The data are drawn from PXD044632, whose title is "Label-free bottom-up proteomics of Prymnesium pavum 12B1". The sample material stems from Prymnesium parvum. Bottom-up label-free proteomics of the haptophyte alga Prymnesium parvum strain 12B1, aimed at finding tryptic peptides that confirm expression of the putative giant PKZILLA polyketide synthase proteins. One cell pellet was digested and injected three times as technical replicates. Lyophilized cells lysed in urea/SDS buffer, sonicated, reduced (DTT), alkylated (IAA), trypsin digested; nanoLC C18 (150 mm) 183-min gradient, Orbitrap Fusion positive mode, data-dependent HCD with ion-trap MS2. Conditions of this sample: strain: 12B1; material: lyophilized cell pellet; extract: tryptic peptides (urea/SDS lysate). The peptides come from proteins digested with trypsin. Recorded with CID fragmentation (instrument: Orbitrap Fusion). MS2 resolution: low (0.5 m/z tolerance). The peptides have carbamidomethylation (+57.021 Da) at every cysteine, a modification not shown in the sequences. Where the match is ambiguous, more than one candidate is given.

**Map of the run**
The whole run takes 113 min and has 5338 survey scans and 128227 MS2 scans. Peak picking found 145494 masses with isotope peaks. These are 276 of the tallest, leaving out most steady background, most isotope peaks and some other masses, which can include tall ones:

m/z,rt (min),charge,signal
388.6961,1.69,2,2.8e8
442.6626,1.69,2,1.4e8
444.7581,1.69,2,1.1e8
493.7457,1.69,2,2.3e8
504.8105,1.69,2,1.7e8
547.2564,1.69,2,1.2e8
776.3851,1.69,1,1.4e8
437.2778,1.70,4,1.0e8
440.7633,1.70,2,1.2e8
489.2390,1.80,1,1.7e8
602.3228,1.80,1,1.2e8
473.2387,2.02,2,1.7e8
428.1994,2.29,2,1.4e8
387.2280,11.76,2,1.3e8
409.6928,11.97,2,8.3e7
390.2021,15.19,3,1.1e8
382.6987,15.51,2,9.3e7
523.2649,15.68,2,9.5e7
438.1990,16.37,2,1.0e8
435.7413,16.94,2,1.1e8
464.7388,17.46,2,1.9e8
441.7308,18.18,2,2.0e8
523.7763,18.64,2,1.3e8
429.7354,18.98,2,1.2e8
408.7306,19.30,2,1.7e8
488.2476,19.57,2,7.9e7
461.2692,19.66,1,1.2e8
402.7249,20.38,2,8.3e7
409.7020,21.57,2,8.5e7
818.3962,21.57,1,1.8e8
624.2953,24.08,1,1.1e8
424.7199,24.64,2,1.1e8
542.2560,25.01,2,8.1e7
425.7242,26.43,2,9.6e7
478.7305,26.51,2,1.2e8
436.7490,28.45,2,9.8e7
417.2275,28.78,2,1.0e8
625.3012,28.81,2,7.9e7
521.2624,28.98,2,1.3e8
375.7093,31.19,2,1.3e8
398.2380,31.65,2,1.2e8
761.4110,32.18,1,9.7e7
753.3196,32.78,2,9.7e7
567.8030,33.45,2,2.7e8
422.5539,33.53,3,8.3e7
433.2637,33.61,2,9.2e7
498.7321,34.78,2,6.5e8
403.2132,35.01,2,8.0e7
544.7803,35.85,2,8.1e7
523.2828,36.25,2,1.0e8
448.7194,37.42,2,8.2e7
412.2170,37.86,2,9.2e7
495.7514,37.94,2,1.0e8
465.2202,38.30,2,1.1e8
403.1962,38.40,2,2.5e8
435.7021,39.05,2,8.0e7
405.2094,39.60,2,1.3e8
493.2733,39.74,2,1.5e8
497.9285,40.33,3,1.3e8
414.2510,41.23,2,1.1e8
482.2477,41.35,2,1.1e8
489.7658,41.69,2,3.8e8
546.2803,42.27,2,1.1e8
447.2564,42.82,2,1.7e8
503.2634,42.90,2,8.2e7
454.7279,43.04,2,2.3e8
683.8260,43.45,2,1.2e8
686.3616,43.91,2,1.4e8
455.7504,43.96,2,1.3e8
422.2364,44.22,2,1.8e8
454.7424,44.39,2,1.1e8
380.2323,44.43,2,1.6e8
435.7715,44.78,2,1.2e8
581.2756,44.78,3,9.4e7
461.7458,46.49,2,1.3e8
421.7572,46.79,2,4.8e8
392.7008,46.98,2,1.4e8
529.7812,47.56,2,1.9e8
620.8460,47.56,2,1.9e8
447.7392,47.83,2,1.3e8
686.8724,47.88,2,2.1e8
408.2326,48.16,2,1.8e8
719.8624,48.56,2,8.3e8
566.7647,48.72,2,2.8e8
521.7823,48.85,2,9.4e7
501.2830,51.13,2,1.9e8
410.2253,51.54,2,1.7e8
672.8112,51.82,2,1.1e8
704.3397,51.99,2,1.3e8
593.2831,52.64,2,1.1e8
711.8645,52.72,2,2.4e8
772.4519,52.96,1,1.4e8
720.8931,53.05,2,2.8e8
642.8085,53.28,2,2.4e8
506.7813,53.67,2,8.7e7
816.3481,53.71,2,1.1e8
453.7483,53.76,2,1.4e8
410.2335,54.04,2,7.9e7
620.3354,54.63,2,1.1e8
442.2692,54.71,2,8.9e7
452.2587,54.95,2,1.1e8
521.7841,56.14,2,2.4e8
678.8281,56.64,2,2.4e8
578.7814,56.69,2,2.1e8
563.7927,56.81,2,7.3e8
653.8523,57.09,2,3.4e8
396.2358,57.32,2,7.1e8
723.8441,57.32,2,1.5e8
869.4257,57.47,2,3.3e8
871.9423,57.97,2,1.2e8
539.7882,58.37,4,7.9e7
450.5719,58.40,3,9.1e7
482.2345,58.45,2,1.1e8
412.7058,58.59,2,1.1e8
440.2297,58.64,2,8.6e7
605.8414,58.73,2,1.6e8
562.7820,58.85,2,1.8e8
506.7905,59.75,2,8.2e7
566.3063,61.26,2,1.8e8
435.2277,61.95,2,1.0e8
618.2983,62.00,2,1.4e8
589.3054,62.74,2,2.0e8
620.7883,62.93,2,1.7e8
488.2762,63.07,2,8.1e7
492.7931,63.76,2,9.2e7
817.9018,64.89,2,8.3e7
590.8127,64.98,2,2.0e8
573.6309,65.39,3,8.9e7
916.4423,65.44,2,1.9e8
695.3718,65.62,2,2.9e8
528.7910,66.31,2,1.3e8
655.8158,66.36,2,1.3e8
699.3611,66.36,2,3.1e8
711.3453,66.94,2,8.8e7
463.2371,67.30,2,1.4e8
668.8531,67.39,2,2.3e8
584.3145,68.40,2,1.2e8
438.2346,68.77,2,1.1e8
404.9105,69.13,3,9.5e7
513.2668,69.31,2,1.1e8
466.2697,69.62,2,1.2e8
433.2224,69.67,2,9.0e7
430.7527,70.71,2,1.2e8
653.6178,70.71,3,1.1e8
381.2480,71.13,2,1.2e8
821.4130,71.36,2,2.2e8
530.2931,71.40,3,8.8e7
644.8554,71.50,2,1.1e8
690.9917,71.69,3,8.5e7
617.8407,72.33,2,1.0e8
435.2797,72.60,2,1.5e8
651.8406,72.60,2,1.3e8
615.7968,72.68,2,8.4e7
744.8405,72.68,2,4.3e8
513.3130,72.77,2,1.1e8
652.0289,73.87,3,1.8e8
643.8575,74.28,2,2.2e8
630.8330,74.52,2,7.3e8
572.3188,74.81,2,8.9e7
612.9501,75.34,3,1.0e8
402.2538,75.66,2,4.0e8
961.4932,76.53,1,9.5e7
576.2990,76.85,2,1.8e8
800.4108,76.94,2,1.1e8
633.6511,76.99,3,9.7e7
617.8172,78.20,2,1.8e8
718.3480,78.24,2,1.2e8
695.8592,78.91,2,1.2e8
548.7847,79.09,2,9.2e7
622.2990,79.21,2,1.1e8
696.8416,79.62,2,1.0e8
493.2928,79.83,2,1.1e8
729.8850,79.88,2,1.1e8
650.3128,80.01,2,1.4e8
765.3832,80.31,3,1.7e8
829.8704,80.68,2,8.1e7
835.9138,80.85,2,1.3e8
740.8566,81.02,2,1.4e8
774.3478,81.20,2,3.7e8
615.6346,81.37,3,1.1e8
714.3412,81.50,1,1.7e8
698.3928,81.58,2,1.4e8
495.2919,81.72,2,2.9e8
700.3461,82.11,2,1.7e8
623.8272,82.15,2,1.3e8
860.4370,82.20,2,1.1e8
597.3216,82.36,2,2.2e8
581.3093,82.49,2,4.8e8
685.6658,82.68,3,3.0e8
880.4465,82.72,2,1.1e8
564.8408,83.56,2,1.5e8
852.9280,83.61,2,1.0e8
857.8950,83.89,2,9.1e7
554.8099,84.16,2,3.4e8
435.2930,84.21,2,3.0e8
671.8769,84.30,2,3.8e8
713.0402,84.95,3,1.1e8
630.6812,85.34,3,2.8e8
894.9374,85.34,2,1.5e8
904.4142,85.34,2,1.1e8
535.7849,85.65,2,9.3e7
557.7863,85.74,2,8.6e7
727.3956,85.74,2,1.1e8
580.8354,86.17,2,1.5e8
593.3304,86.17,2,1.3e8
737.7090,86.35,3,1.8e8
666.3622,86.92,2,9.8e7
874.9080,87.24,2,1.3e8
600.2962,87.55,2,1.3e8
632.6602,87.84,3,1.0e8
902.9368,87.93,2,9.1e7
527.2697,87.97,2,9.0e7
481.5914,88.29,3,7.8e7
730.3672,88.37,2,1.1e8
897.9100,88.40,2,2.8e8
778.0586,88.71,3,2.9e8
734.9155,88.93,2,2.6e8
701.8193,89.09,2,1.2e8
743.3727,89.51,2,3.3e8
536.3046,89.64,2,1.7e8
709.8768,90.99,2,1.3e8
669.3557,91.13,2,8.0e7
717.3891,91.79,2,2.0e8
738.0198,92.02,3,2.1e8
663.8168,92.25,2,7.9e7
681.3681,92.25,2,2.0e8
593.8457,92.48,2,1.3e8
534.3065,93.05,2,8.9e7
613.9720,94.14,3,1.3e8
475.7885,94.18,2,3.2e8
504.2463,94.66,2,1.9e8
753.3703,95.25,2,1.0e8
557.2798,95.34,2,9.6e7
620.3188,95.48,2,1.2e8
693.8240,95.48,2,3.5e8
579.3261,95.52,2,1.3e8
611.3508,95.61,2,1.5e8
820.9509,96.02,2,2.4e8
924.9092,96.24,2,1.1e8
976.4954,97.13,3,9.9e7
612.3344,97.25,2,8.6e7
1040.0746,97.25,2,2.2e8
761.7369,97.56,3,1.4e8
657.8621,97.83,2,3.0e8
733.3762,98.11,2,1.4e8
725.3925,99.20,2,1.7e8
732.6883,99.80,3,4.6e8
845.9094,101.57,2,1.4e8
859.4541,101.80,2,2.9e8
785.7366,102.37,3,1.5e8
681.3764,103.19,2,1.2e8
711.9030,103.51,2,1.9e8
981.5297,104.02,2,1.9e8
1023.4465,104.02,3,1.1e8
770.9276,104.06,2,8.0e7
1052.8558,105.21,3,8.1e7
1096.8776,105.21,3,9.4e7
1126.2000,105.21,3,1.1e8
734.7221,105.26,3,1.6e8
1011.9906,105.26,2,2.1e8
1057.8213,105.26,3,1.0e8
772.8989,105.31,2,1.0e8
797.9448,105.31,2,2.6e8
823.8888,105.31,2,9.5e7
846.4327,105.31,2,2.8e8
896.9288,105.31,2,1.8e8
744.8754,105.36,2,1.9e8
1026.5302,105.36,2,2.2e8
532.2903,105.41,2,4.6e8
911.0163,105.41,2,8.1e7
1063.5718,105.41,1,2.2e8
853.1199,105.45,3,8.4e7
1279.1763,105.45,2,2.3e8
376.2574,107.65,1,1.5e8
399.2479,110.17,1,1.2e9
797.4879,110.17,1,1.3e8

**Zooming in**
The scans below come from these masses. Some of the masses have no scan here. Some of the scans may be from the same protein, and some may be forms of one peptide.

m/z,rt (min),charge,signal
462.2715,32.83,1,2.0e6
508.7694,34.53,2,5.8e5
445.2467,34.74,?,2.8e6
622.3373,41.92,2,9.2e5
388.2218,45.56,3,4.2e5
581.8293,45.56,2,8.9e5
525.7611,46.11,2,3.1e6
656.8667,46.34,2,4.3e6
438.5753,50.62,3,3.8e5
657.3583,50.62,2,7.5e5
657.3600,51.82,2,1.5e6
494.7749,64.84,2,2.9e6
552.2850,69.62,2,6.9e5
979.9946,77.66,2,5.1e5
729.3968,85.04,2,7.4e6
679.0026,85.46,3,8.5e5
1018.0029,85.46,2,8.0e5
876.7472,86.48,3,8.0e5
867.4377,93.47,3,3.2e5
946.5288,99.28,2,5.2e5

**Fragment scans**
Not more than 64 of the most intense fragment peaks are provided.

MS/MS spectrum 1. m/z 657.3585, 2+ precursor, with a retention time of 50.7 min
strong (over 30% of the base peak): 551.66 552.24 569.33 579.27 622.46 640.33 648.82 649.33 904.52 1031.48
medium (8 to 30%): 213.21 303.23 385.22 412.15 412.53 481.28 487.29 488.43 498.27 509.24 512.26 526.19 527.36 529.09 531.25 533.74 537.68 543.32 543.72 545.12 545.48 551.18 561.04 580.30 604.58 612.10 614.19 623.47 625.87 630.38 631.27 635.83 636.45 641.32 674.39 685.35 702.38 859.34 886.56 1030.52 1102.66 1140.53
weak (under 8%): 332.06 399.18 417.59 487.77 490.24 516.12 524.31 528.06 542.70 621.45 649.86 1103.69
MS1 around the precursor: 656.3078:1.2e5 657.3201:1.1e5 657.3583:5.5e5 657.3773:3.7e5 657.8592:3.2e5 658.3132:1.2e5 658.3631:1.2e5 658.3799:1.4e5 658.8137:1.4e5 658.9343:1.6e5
Candidate sequences:
1) LVANGAN(deam)SVALQR (low)
2) LVAN(deam)GANSVALQR (very low)
3) LVANGANSVALQ(deam)R (very low)
Localization is not certain.
Protein: Uncharacterized protein (AB1Y20_020027, A0AB34JTE3)
Annotated peaks under the best match:
213.21,b2
303.23,y2
399.18,y3-NH3
487.29,y4
509.24,b6-NH3
516.12,y10 2+
526.19,b6
551.66,y11 2+
569.33,y5-NH3
648.82,parent-H2O 2+
649.33,parent-NH3 2+
859.34,y8
1030.52,y10

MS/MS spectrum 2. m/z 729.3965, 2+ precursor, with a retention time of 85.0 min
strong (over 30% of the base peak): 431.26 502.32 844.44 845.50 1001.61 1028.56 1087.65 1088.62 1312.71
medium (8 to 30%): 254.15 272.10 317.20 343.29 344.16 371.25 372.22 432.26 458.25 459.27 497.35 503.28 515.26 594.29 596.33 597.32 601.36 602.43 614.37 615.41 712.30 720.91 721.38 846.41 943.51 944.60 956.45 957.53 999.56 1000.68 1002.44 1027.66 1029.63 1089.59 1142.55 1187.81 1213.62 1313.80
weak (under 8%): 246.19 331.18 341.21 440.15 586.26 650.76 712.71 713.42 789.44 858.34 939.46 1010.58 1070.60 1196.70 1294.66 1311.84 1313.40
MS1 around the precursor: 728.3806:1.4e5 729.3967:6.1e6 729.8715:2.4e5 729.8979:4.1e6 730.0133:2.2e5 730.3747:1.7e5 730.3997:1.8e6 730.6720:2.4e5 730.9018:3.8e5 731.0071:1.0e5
Candidate sequences:
1) ASLVSGVDQVANAVK (very high)
Protein: Uncharacterized protein (AB1Y20_020027, A0AB34JTE3)
Annotated peaks:
246.19,y2
254.15,b3-H2O
272.10,b3
317.20,y3
343.29,a4
371.25,b4
431.26,y4
432.26,y4 iso1
440.15,b5-H2O
458.25,b5
497.35,b6-H2O
502.32,y5
515.26,b6
596.33,b7-H2O
601.36,y6
614.37,b7
844.44,y8
939.46,b10-NH3
943.51,y9
956.45,b10
999.56,a11
1000.68,y10
1010.58,b11-NH3
1027.66,b11
1070.60,y11-NH3
1087.65,y11
1294.66,b14-NH3
1311.84,b14

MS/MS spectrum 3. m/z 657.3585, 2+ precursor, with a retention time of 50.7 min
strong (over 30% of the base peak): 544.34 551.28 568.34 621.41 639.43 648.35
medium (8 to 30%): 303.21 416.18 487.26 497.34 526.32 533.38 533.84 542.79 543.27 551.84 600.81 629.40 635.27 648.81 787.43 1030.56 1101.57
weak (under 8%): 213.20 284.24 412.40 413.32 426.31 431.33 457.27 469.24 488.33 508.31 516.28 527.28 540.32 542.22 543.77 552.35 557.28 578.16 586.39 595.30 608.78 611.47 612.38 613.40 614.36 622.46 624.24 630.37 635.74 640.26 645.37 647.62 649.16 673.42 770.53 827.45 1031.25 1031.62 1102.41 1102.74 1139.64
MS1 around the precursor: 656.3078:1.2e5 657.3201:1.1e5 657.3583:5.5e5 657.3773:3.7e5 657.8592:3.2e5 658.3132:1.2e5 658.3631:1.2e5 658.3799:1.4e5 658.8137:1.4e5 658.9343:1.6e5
Candidate sequences:
1) LVAN(deam)GANSVALQR (very high)
Protein: Uncharacterized protein (AB1Y20_020027, A0AB34JTE3)
Annotated peaks:
213.20,b2
284.24,b3
303.21,y2
416.18,y3
469.24,y4-H2O
487.26,y4
488.33,y4 iso1
527.28,b6
551.28,y11 2+
568.34,y5-H2O
586.39,y5
600.81,y12 2+
624.24,b7-NH3
648.35,parent-H2O 2+
673.42,y6
787.43,y7
827.45,b9
1030.56,y10
1101.57,y11
1102.41,y11 iso1
1139.64,b12

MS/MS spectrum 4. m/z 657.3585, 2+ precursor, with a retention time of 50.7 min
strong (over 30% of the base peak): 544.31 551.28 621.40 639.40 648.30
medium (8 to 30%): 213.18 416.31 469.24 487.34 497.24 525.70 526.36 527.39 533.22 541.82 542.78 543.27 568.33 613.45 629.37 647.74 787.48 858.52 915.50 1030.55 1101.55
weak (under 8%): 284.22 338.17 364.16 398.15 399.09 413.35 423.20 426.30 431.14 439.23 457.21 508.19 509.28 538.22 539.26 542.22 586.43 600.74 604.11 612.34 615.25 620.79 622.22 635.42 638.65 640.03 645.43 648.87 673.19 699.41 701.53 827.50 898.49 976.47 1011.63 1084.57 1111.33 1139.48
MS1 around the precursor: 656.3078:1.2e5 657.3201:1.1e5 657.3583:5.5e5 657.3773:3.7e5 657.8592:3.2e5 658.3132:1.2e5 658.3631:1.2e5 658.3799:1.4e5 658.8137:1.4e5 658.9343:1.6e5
The same precursor as scan 3 and at about the same time. Shared peaks include that scan's b9, y3, y4, y5, y7, y10, y11 and y11 2+.
Candidate sequences:
1) LVAN(deam)GANSVALQR (very high)
Protein: Uncharacterized protein (AB1Y20_020027, A0AB34JTE3)
Annotated peaks:
213.18,b2
284.22,b3
416.31,y3
439.23,b5-NH3
469.24,y4-H2O
487.34,y4
551.28,y11 2+
568.33,y5-H2O
586.43,y5
648.30,parent-H2O 2+
787.48,y7
827.50,b9
858.52,y8
915.50,y9
1011.63,b11
1030.55,y10
1084.57,y11-NH3
1101.55,y11

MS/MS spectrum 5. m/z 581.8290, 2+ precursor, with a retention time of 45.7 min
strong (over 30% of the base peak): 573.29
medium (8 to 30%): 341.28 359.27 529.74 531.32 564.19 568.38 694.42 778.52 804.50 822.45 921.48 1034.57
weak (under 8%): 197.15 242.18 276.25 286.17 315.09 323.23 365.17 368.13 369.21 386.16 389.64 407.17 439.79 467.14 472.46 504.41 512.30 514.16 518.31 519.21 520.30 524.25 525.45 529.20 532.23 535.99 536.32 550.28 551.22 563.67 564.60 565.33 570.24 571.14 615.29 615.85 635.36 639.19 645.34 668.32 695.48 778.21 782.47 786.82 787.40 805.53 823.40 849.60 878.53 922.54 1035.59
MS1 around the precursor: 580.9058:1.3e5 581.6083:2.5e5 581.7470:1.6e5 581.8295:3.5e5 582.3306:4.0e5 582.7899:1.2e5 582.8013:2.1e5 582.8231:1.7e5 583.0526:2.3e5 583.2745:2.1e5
Candidate sequences:
1) KLVQYGDLAR (very high)
Protein: Uncharacterized protein (AB1Y20_020027, A0AB34JTE3)
Annotated peaks:
242.18,b2
323.23,b3-H2O
341.28,b3
359.27,y3
531.32,y5
532.23,y5 iso1
573.29,parent-H2O 2+
615.29,b5-NH3
694.42,y6
695.48,y6 iso1
787.40,b7-NH3
804.50,b7
805.53,b7 iso1
822.45,y7
823.40,y7 iso1
921.48,y8
922.54,y8 iso1
1034.57,y9
1035.59,y9 iso1

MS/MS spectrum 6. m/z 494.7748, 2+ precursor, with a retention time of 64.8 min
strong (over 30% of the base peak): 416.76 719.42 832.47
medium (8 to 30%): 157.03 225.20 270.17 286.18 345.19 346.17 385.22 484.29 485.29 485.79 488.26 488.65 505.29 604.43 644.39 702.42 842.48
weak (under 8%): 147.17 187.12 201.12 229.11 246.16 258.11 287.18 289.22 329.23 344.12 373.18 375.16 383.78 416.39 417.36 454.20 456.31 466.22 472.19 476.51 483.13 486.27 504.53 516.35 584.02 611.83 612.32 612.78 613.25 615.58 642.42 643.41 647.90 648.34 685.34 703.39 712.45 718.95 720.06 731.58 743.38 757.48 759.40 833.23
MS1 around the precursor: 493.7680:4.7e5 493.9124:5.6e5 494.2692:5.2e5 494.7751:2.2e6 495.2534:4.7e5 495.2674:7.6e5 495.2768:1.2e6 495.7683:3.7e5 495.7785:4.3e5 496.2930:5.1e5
Candidate sequences:
1) GVIDVCVVK (very high)
Protein: Uncharacterized protein (AB1Y20_020027, A0AB34JTE3)
Annotated peaks:
147.17,y1
157.03,b2
246.16,y2
270.17,b3
345.19,y3
385.22,b4
416.76,y7 2+
456.31,a5
484.29,b5
485.79,parent-H2O 2+
488.26,y4-NH3
505.29,y4
604.43,y5
644.39,b6
702.42,y6-NH3
703.39,y6-NH3 iso1
719.42,y6
743.38,b7
832.47,y7
842.48,b8

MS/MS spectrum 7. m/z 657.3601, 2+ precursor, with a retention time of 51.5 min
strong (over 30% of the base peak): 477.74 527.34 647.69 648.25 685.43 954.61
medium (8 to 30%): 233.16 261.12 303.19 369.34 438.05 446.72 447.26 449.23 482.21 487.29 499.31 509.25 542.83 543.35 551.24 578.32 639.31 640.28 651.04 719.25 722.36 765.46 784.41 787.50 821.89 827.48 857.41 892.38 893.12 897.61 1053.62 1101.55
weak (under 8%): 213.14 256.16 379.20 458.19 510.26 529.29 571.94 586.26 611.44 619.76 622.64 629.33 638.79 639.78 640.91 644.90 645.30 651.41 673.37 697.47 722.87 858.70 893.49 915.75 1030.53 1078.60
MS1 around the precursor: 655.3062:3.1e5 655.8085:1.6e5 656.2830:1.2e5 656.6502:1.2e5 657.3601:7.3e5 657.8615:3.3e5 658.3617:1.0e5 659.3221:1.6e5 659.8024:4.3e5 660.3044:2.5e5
The same precursor as scan 3. The peaks in common include that scan's y2, y4, y5, y6, y7, y10, y11 and y11 2+.
Candidate sequences:
1) LVAN(deam)GANSVALQR (very high)
Protein: Uncharacterized protein (AB1Y20_020027, A0AB34JTE3)
Annotated peaks:
213.14,b2
256.16,a3
303.19,y2
438.05,b5-H2O
458.19,y9 2+
487.29,y4
499.31,a6
509.25,b6-H2O
527.34,b6
551.24,y11 2+
586.26,y5
648.25,parent-H2O 2+
673.37,y6
787.50,y7
827.48,b9
1030.53,y10
1101.55,y11

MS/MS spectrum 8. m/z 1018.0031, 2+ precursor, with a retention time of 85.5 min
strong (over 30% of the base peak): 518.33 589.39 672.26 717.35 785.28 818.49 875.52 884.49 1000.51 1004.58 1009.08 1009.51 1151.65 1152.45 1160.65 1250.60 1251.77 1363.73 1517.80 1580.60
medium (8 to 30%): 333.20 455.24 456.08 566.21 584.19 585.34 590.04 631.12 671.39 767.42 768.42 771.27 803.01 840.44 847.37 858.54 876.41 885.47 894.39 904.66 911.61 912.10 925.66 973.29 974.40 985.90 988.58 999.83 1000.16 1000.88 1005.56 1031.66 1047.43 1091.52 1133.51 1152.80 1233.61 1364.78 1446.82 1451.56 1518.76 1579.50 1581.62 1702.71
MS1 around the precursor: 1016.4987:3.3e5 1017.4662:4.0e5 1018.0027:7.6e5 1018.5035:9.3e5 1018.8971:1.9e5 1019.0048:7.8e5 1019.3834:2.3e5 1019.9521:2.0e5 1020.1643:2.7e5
Candidate sequences:
1) IADASDVIVFEGTQAGQTGR (very high)
Protein: Uncharacterized protein (AB1Y20_017679, A0AB34JL82)
Annotated peaks:
333.20,y3
518.33,y5
589.39,y6
672.26,b7
717.35,y7
767.42,b8-H2O
785.28,b8
818.49,y8
858.54,y9-NH3
875.52,y9
876.41,y9 iso1
884.49,b9
885.47,b9 iso1
1004.58,y10
1005.56,y10 iso1
1009.08,parent-H2O 2+
1031.66,b10
1133.51,y11-H2O
1151.65,y11
1152.45,y11 iso1
1160.65,b11
1233.61,y12-NH3
1250.60,y12
1251.77,y12 iso1
1363.73,y13
1364.78,y13 iso1
1446.82,b14
1517.80,b15
1518.76,b15 iso1

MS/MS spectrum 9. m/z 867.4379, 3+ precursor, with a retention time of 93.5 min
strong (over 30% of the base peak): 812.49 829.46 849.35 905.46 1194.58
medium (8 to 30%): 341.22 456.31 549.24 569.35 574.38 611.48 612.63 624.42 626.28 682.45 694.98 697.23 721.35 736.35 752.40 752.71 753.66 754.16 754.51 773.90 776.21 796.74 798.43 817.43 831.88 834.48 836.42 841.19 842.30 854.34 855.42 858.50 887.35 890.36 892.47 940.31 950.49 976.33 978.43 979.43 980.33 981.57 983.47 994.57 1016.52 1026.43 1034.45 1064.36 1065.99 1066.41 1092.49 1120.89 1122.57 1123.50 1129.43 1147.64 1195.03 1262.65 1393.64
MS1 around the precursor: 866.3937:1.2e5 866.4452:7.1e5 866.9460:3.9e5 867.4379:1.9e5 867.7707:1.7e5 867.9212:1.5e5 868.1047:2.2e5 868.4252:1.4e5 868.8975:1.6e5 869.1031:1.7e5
Candidate sequences:
1) VIAGEVWVENPNDKVNDFTGQLR (very high)
Protein: Phospholipid-transporting ATPase (AB1Y20_008206, A0AB34IU81)
Annotated peaks:
341.22,b4
456.31,y4-NH3
569.35,b6
574.38,y5
721.35,y6
752.40,y13 2+
836.42,y7
950.49,y8
983.47,b9
1016.52,y17 2+
1065.99,y18 2+
1194.58,b11 or y21 2+

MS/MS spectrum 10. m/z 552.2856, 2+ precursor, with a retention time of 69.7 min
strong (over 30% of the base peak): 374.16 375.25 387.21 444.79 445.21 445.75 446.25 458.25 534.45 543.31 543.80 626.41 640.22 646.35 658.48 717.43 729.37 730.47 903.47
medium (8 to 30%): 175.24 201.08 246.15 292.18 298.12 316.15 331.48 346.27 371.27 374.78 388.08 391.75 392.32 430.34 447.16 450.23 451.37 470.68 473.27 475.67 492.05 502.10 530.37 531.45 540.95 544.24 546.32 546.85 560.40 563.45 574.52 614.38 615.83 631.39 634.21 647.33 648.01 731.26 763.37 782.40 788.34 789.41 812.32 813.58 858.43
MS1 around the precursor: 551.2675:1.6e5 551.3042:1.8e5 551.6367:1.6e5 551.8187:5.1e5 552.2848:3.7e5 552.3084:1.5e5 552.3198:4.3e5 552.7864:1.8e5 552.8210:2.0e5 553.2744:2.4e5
Candidate sequences:
1) DSLAASLAEAR (very high)
Protein: AIR9-like A9 domain-containing protein (AB1Y20_003692, A0AB34J4L2)
Annotated peaks:
175.24,y1
246.15,y2
298.12,b3-H2O
316.15,b3
375.25,y3
387.21,b4
388.08,b4 iso1
451.37,y9 2+
458.25,b5
543.31,parent-H2O 2+
646.35,y6
647.33,y6 iso1
658.48,b7
717.43,y7
729.37,b8
788.34,y8
789.41,y8 iso1
858.43,b9

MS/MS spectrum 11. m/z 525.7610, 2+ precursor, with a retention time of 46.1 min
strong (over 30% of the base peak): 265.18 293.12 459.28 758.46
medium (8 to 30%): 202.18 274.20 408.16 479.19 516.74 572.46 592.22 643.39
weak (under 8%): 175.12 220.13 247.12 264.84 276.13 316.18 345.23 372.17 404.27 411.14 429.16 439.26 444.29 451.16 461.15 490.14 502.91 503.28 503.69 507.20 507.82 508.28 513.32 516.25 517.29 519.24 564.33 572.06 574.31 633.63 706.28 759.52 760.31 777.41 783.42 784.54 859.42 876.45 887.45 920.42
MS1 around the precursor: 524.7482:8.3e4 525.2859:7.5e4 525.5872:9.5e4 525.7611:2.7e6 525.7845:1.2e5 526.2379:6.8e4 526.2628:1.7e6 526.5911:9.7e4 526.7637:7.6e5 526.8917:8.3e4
Candidate sequences:
1) YEDAINAVR (very high)
Protein: Uncharacterized protein (AB1Y20_020027, A0AB34JTE3)
Annotated peaks:
175.12,y1
265.18,a2
274.20,y2
276.13,b2-NH3
293.12,b2
345.23,y3
408.16,b3
451.16,a4
459.28,y4
479.19,b4
516.74,parent-H2O 2+
564.33,a5
572.46,y5
574.31,b5-H2O
592.22,b5
643.39,y6
706.28,b6
758.46,y7
759.52,y7 iso1
760.31,b7-NH3
777.41,b7
876.45,b8
887.45,y8

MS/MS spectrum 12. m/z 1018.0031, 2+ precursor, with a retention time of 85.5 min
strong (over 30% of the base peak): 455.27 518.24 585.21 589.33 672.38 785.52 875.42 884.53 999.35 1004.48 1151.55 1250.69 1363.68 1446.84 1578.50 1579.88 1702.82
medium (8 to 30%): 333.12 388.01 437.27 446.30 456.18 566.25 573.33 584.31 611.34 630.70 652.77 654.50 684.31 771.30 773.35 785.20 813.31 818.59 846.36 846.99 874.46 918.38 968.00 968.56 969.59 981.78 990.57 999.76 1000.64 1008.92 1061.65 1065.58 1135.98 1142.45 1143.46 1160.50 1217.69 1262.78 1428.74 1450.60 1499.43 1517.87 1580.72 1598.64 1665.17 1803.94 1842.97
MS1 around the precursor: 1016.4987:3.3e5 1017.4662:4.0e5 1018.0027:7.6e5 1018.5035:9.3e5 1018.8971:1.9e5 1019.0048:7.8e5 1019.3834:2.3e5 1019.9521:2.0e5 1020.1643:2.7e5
The same precursor as scan 8 and at about the same time. Recurring here: that scan's y5, y6, y8, y9, y10, y11, y12 and y13.
Candidate sequences:
1) IADASDVIVFEGTQAGQTGR (very high)
Protein: Uncharacterized protein (AB1Y20_017679, A0AB34JL82)
Annotated peaks:
333.12,y3
518.24,y5
573.33,b6
589.33,y6
672.38,b7
785.52,b8
818.59,y8
875.42,y9
884.53,b9
1004.48,y10
1008.92,parent-H2O 2+
1151.55,y11
1160.50,b11
1217.69,b12
1250.69,y12
1363.68,y13
1428.74,b14-H2O
1446.84,b14
1517.87,b15
1702.82,b17
1803.94,b18
1842.97,b19-H2O

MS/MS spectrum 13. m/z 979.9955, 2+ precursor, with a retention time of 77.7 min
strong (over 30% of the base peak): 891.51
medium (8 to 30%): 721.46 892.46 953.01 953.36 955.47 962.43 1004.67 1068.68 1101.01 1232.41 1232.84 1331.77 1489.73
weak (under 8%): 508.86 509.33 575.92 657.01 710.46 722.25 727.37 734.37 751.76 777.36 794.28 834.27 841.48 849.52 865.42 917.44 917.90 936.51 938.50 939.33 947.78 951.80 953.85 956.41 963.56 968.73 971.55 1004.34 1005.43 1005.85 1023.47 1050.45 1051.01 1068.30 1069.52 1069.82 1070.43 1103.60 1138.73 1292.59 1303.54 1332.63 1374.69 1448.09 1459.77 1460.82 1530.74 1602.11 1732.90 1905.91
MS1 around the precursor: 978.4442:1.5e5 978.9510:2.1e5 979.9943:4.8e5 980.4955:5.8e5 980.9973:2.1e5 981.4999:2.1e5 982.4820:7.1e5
Candidate sequences:
1) VQNSAQVEVLPAGGSAFER (high)
Protein: Phospholipid-transporting ATPase (AB1Y20_008206, A0AB34IU81)
Annotated peaks:
710.46,b7-NH3
721.46,y14-H2O 2+
727.37,b7
777.36,y8-NH3
794.28,y8
891.51,y9
892.46,y9 iso1
938.50,b9-NH3
939.33,b9-NH3 iso1
955.47,b9
956.41,b9 iso1
1004.67,y10
1068.68,b10
1069.52,b10 iso1
1103.60,y11
1232.84,y12
1331.77,y13
1459.77,y14
1530.74,y15

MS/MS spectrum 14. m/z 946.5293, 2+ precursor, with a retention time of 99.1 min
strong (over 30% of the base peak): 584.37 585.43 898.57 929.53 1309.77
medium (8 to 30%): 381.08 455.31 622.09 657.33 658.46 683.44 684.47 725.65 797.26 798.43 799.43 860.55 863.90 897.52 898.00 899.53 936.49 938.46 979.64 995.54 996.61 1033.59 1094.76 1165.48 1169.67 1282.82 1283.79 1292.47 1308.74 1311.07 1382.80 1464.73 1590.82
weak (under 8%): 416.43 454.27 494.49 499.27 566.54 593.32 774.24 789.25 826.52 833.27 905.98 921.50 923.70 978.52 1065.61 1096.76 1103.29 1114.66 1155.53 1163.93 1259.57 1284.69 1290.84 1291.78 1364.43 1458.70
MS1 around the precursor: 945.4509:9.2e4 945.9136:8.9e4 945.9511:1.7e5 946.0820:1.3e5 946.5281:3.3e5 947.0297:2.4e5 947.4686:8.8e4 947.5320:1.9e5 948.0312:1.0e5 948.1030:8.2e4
Candidate sequences:
1) LLANVVNDGVVDVPALQR (high)
Protein: Phospholipid-transporting ATPase (AB1Y20_008206, A0AB34IU81)
Annotated peaks:
416.43,y3
499.27,y9 2+
584.37,y5
593.32,b6-NH3
683.44,y6
684.47,y6 iso1
798.43,y7
897.52,y8
979.64,y9-NH3
995.54,b10
996.61,y9
1094.76,b11
1282.82,y12
1290.84,b13-H2O
1291.78,b13-NH3
1308.74,b13
1458.70,b15-H2O

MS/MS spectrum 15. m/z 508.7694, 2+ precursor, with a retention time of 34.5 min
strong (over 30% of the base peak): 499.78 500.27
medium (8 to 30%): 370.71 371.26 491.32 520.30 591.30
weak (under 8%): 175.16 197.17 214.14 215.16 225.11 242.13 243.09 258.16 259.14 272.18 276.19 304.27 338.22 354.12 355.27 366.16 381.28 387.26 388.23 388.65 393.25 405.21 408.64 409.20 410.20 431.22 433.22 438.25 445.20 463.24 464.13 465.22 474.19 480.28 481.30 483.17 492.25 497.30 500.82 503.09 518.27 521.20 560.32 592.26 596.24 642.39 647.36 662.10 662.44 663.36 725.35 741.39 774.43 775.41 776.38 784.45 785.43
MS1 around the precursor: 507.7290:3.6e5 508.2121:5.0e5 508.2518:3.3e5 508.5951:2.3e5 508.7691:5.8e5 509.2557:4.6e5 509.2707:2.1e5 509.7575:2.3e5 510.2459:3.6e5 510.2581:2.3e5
Candidate sequences:
1) QLLAASEER (very high)
Protein: AIR9-like A9 domain-containing protein (AB1Y20_003692, A0AB34J4L2)
Annotated peaks:
175.16,y1
225.11,b2-NH3
242.13,b2
304.27,y2
338.22,b3-NH3
409.20,b4-NH3
410.20,b4-NH3 iso1
433.22,y3
480.28,b5-NH3
499.78,parent-H2O 2+
520.30,y4
521.20,y4 iso1
591.30,y5
592.26,y5 iso1
662.44,y6
775.41,y7

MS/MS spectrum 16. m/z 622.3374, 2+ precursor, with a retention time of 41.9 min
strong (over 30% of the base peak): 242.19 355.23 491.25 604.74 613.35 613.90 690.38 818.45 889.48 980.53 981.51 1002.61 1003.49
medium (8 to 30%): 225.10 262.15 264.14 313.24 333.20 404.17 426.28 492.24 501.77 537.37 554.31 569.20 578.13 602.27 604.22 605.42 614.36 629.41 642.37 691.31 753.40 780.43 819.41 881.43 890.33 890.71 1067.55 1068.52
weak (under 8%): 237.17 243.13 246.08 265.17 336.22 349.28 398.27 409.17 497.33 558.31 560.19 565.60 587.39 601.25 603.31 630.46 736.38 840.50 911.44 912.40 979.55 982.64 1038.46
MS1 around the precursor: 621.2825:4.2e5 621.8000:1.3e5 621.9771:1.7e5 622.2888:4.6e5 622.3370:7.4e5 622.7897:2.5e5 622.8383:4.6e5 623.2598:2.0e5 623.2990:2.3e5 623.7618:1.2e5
Candidate sequences:
1) LQLAQAQSAASR (very high)
Protein: AIR9-like A9 domain-containing protein (AB1Y20_003692, A0AB34J4L2)
Annotated peaks:
225.10,b2-NH3
242.19,b2
262.15,y2
333.20,y3
355.23,b3
398.27,a4
404.17,y4
409.17,b4-NH3
426.28,b4
491.25,y5
492.24,y5 iso1
501.77,y10 2+
537.37,b5-NH3
554.31,b5
601.25,y6-H2O
602.27,y6-NH3
603.31,y6-NH3 iso1
613.35,parent-H2O 2+
690.38,y7
691.31,y7 iso1
736.38,b7-NH3
753.40,b7
818.45,y8
819.41,y8 iso1
840.50,b8
889.48,y9
890.33,y9 iso1
911.44,b9
1002.61,y10
1003.49,y10 iso1

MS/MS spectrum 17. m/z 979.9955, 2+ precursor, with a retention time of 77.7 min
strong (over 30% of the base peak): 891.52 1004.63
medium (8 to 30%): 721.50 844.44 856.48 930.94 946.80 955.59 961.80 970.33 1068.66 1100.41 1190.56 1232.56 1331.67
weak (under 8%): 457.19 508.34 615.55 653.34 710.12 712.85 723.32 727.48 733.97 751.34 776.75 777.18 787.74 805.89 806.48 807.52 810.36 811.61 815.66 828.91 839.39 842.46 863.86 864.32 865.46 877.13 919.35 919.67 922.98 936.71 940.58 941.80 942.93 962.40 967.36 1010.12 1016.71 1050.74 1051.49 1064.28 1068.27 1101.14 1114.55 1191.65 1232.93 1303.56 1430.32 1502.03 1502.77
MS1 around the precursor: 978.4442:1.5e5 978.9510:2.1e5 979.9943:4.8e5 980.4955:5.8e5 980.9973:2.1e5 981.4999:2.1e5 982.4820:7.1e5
The same precursor as scan 13 and at about the same time. The peaks in common include that scan's b7, b9, b10, y9, y10, y12 and y13.
Candidate sequences:
1) VQNSAQVEVLPAGGSAFER (high)
Protein: Phospholipid-transporting ATPase (AB1Y20_008206, A0AB34IU81)
Annotated peaks:
721.50,y14-H2O 2+
723.32,y7
727.48,b7
839.39,b8-NH3
856.48,b8
891.52,y9
930.94,y18 2+
955.59,b9
1004.63,y10
1068.66,b10
1232.56,y12
1331.67,y13

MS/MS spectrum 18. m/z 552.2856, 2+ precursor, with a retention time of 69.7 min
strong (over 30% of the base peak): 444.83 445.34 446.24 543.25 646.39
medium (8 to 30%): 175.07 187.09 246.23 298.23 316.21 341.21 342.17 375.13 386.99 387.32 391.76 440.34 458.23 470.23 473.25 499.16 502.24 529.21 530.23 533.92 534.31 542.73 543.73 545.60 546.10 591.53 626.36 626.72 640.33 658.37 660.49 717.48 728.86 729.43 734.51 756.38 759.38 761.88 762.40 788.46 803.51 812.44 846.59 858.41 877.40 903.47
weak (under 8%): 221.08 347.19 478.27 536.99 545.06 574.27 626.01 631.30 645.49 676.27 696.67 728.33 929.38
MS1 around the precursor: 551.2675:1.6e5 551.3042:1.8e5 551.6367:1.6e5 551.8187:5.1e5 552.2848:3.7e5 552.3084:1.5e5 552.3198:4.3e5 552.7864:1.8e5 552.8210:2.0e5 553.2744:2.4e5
The same precursor as scan 10 and at about the same time. Recurring here: that scan's b7, b8, b9, y2, y3, y6, y7 and y8.
Candidate sequences:
1) DSLAASLAEAR (very high)
Protein: AIR9-like A9 domain-containing protein (AB1Y20_003692, A0AB34J4L2)
Annotated peaks:
175.07,a2 or y1
246.23,y2
298.23,b3-H2O
316.21,b3
375.13,y3
387.32,b4
440.34,b5-H2O
446.24,y4
458.23,b5
543.25,parent-H2O 2+
640.33,b7-H2O
646.39,y6
658.37,b7
717.48,y7
729.43,b8
788.46,y8
858.41,b9
929.38,b10

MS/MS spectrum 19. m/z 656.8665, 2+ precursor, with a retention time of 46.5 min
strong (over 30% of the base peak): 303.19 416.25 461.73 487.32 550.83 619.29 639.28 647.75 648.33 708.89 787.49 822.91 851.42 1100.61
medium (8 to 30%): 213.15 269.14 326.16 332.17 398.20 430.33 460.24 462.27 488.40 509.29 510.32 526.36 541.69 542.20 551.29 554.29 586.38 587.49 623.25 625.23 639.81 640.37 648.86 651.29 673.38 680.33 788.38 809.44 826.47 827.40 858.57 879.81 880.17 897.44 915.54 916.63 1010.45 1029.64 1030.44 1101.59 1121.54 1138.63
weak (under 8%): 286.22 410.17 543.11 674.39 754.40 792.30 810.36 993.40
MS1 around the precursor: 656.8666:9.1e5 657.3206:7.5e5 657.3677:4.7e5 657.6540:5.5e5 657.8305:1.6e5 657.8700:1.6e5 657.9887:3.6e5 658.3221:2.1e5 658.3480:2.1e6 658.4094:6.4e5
Relative to scan 3, the neutral mass is about 0.98 Da lighter. Shared peaks include scan 3's b2, y2, y3, y4, y5, y6, y7 and y11 2+.
Candidate sequences:
1) LVANGANSVALQR (very high)
Protein: Uncharacterized protein (AB1Y20_020027, A0AB34JTE3)
Annotated peaks:
213.15,b2
286.22,y2-NH3
303.19,y2
398.20,b4
416.25,y3
487.32,y4
488.40,y4 iso1
509.29,b6-NH3
526.36,b6
550.83,y11 2+
586.38,y5
587.49,y5 iso1
623.25,b7-NH3
647.75,parent-H2O 2+
673.38,y6
674.39,y6 iso1
787.49,y7
788.38,y7 iso1
809.44,b9-NH3
810.36,b9-NH3 iso1
826.47,b9
858.57,y8
897.44,b10
915.54,y9
916.63,y9 iso1
1010.45,b11
1029.64,y10
1030.44,y10 iso1
1100.61,y11
1101.59,y11 iso1
1121.54,b12-NH3
1138.63,b12

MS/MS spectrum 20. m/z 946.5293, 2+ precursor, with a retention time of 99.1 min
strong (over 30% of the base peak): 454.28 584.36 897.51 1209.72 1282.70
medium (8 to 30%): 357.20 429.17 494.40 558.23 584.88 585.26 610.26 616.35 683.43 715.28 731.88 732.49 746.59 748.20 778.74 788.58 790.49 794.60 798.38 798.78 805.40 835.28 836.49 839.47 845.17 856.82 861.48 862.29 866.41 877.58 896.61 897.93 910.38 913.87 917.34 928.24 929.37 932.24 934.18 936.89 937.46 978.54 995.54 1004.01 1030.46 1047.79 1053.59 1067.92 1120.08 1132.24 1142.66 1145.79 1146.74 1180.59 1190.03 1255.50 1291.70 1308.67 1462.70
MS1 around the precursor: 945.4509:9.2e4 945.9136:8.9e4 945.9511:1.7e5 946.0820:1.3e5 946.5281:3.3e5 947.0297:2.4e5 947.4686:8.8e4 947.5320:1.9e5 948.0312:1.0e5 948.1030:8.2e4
Same precursor as scan 14 and at about the same time. The peaks in common include scan 14's b10, b13, y5, y6, y7, y8 and y12.
Candidate sequences:
1) LLANVVNDGVVDVPALQR (high)
Protein: Phospholipid-transporting ATPase (AB1Y20_008206, A0AB34IU81)
Annotated peaks:
494.40,b5-NH3
584.36,y5
584.88,y11 2+
610.26,b6
683.43,y6
798.38,y7
839.47,b8
896.61,b9
897.51,y8
937.46,parent-H2O 2+
978.54,b10-NH3 or y9-H2O
995.54,b10
1053.59,y10
1209.72,b12
1282.70,y12
1291.70,b13-NH3
1308.67,b13

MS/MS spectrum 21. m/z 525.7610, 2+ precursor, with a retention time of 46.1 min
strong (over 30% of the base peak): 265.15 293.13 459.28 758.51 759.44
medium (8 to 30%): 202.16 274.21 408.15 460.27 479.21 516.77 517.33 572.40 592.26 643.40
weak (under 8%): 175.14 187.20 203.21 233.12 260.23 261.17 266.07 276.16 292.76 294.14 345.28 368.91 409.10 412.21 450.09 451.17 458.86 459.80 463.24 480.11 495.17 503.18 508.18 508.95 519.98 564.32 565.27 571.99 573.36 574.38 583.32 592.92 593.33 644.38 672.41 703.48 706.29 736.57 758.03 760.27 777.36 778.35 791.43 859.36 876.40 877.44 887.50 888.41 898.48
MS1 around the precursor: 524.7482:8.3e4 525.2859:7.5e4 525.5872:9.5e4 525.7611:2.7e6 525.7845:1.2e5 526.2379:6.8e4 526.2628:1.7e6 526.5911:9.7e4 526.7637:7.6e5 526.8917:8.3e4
The same precursor as scan 11 and at about the same time. The peaks in common include that scan's y1, y2, y3, y4, y5, y6, y7 and y8.
Candidate sequences:
1) YEDAINAVR (very high)
Protein: Uncharacterized protein (AB1Y20_020027, A0AB34JTE3)
Annotated peaks:
175.14,y1
265.15,a2
274.21,y2
293.13,b2
345.28,y3
408.15,b3
409.10,b3 iso1
451.17,a4
459.28,y4
479.21,b4
480.11,b4 iso1
516.77,parent-H2O 2+
564.32,a5
572.40,y5
573.36,y5 iso1
592.26,b5
643.40,y6
644.38,y6 iso1
706.29,b6
758.51,y7
759.44,y7 iso1
777.36,b7
778.35,b7 iso1
876.40,b8
877.44,b8 iso1
887.50,y8
888.41,y8 iso1

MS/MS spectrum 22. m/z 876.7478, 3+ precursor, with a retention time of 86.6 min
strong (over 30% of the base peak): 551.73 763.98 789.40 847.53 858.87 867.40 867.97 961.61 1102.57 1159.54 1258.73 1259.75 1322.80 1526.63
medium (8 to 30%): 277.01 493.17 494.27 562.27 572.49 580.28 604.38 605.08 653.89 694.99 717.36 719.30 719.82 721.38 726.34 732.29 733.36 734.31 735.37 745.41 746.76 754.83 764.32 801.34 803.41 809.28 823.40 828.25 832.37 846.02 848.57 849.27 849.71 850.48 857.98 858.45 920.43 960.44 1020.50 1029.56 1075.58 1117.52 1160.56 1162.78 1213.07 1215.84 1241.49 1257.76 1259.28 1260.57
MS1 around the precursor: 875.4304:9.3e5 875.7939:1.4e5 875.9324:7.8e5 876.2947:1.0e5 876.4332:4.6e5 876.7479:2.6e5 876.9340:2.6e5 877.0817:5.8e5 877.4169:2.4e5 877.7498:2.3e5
Candidate sequences:
1) ASDTAPHLTELGEFGPESNISEAAGK (high)
Protein: Phospholipid-transporting ATPase (AB1Y20_008206, A0AB34IU81)
Annotated peaks:
551.73,y11 2+
562.27,y6
580.28,y12 2+
653.89,y13 2+
726.34,b14-H2O 2+
746.76,y15 2+
754.83,b15-H2O 2+
763.98,b15 2+
789.40,y8
803.41,y16 2+ or b16-H2O 2+
858.45,y9-H2O
858.87,y17-H2O 2+
867.97,y17 2+
920.43,b18 2+
1102.57,y11
1159.54,y12
1160.56,y12 iso1
1213.07,b24 2+
1241.49,b25 2+
1526.63,b15

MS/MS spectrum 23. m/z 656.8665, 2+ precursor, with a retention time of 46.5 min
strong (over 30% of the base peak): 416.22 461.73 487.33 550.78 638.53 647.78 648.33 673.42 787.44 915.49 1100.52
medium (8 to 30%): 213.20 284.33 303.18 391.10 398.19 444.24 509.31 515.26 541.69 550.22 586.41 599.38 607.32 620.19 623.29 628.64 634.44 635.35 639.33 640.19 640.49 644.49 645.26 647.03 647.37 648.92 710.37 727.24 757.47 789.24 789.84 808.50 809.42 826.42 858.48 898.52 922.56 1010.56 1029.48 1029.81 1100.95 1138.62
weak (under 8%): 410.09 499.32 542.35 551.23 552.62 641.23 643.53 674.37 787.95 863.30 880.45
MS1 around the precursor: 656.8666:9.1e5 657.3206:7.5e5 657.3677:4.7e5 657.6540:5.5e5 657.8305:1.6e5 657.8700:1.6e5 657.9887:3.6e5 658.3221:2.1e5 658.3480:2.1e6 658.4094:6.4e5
The same precursor as scan 19 and at about the same time. Shared peaks include scan 19's y5, y6, y7, y8, y9, y10, y11 and y11 2+.
Candidate sequences:
1) LVANGANSVALQR (very high)
Protein: Uncharacterized protein (AB1Y20_020027, A0AB34JTE3)
Annotated peaks:
213.20,b2
284.33,b3
303.18,y2
398.19,b4
416.22,y3
487.33,y4
509.31,b6-NH3
515.26,y10 2+
550.78,y11 2+
586.41,y5
623.29,b7-NH3
648.33,parent-H2O 2+
673.42,y6
674.37,y6 iso1
710.37,b8-NH3
727.24,b8
787.44,y7
808.50,b9-H2O
809.42,b9-NH3
826.42,b9
858.48,y8
880.45,b10-NH3
898.52,y9-NH3
915.49,y9
1010.56,b11
1029.48,y10
1100.52,y11
1138.62,b12

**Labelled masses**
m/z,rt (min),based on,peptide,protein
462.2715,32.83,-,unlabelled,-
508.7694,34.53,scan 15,QLLAASEER,AIR9-like A9 domain-containing protein (A0AB34J4L2)
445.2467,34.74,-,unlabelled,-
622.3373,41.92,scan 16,LQLAQAQSAASR,AIR9-like A9 domain-containing protein (A0AB34J4L2)
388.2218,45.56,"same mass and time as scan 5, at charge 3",KLVQYGDLAR,Uncharacterized protein (A0AB34JTE3)
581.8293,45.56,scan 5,KLVQYGDLAR,Uncharacterized protein (A0AB34JTE3)
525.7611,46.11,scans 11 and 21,YEDAINAVR,Uncharacterized protein (A0AB34JTE3)
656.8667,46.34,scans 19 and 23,LVANGANSVALQR,Uncharacterized protein (A0AB34JTE3)
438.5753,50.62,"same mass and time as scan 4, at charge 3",LVAN(deam)GANSVALQR,Uncharacterized protein (A0AB34JTE3)
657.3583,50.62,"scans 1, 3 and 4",LVAN(deam)GANSVALQR,Uncharacterized protein (A0AB34JTE3)
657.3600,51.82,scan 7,LVAN(deam)GANSVALQR,Uncharacterized protein (A0AB34JTE3)
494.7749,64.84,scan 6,GVIDVCVVK,Uncharacterized protein (A0AB34JTE3)
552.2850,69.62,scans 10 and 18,DSLAASLAEAR,AIR9-like A9 domain-containing protein (A0AB34J4L2)
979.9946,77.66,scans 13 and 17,VQNSAQVEVLPAGGSAFER,Phospholipid-transporting ATPase (A0AB34IU81)
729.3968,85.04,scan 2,ASLVSGVDQVANAVK,Uncharacterized protein (A0AB34JTE3)
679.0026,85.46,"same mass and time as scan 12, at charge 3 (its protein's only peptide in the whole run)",IADASDVIVFEGTQAGQTGR,Uncharacterized protein (A0AB34JL82) (rests on one peptide)
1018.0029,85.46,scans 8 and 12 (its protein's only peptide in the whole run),IADASDVIVFEGTQAGQTGR,Uncharacterized protein (A0AB34JL82) (rests on one peptide)
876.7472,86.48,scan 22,ASDTAPHLTELGEFGPESNISEAAGK,Phospholipid-transporting ATPase (A0AB34IU81)
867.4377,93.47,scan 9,VIAGEVWVENPNDKVNDFTGQLR,Phospholipid-transporting ATPase (A0AB34IU81)
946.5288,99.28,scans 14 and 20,LLANVVNDGVVDVPALQR,Phospholipid-transporting ATPase (A0AB34IU81)

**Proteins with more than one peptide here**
- Scans 1, 2, 3, 4, 5, 6, 7, 11, 19, 21 and 23: 5 peptides of Uncharacterized protein (AB1Y20_020027, A0AB34JTE3). These scans cover residues 35-59, 137-149, 299-307 and 429-437 of its 584 residues.
- Scans 9, 13, 14, 17, 20 and 22: 4 peptides of Phospholipid-transporting ATPase (AB1Y20_008206, A0AB34IU81). These scans cover residues 148-166, 228-268 and 1263-1288 of its 1297 residues.
- Scans 10, 15, 16 and 18: 3 peptides of AIR9-like A9 domain-containing protein (AB1Y20_003692, A0AB34J4L2). These scans cover residues 140-151 and 237-256 of its 597 residues.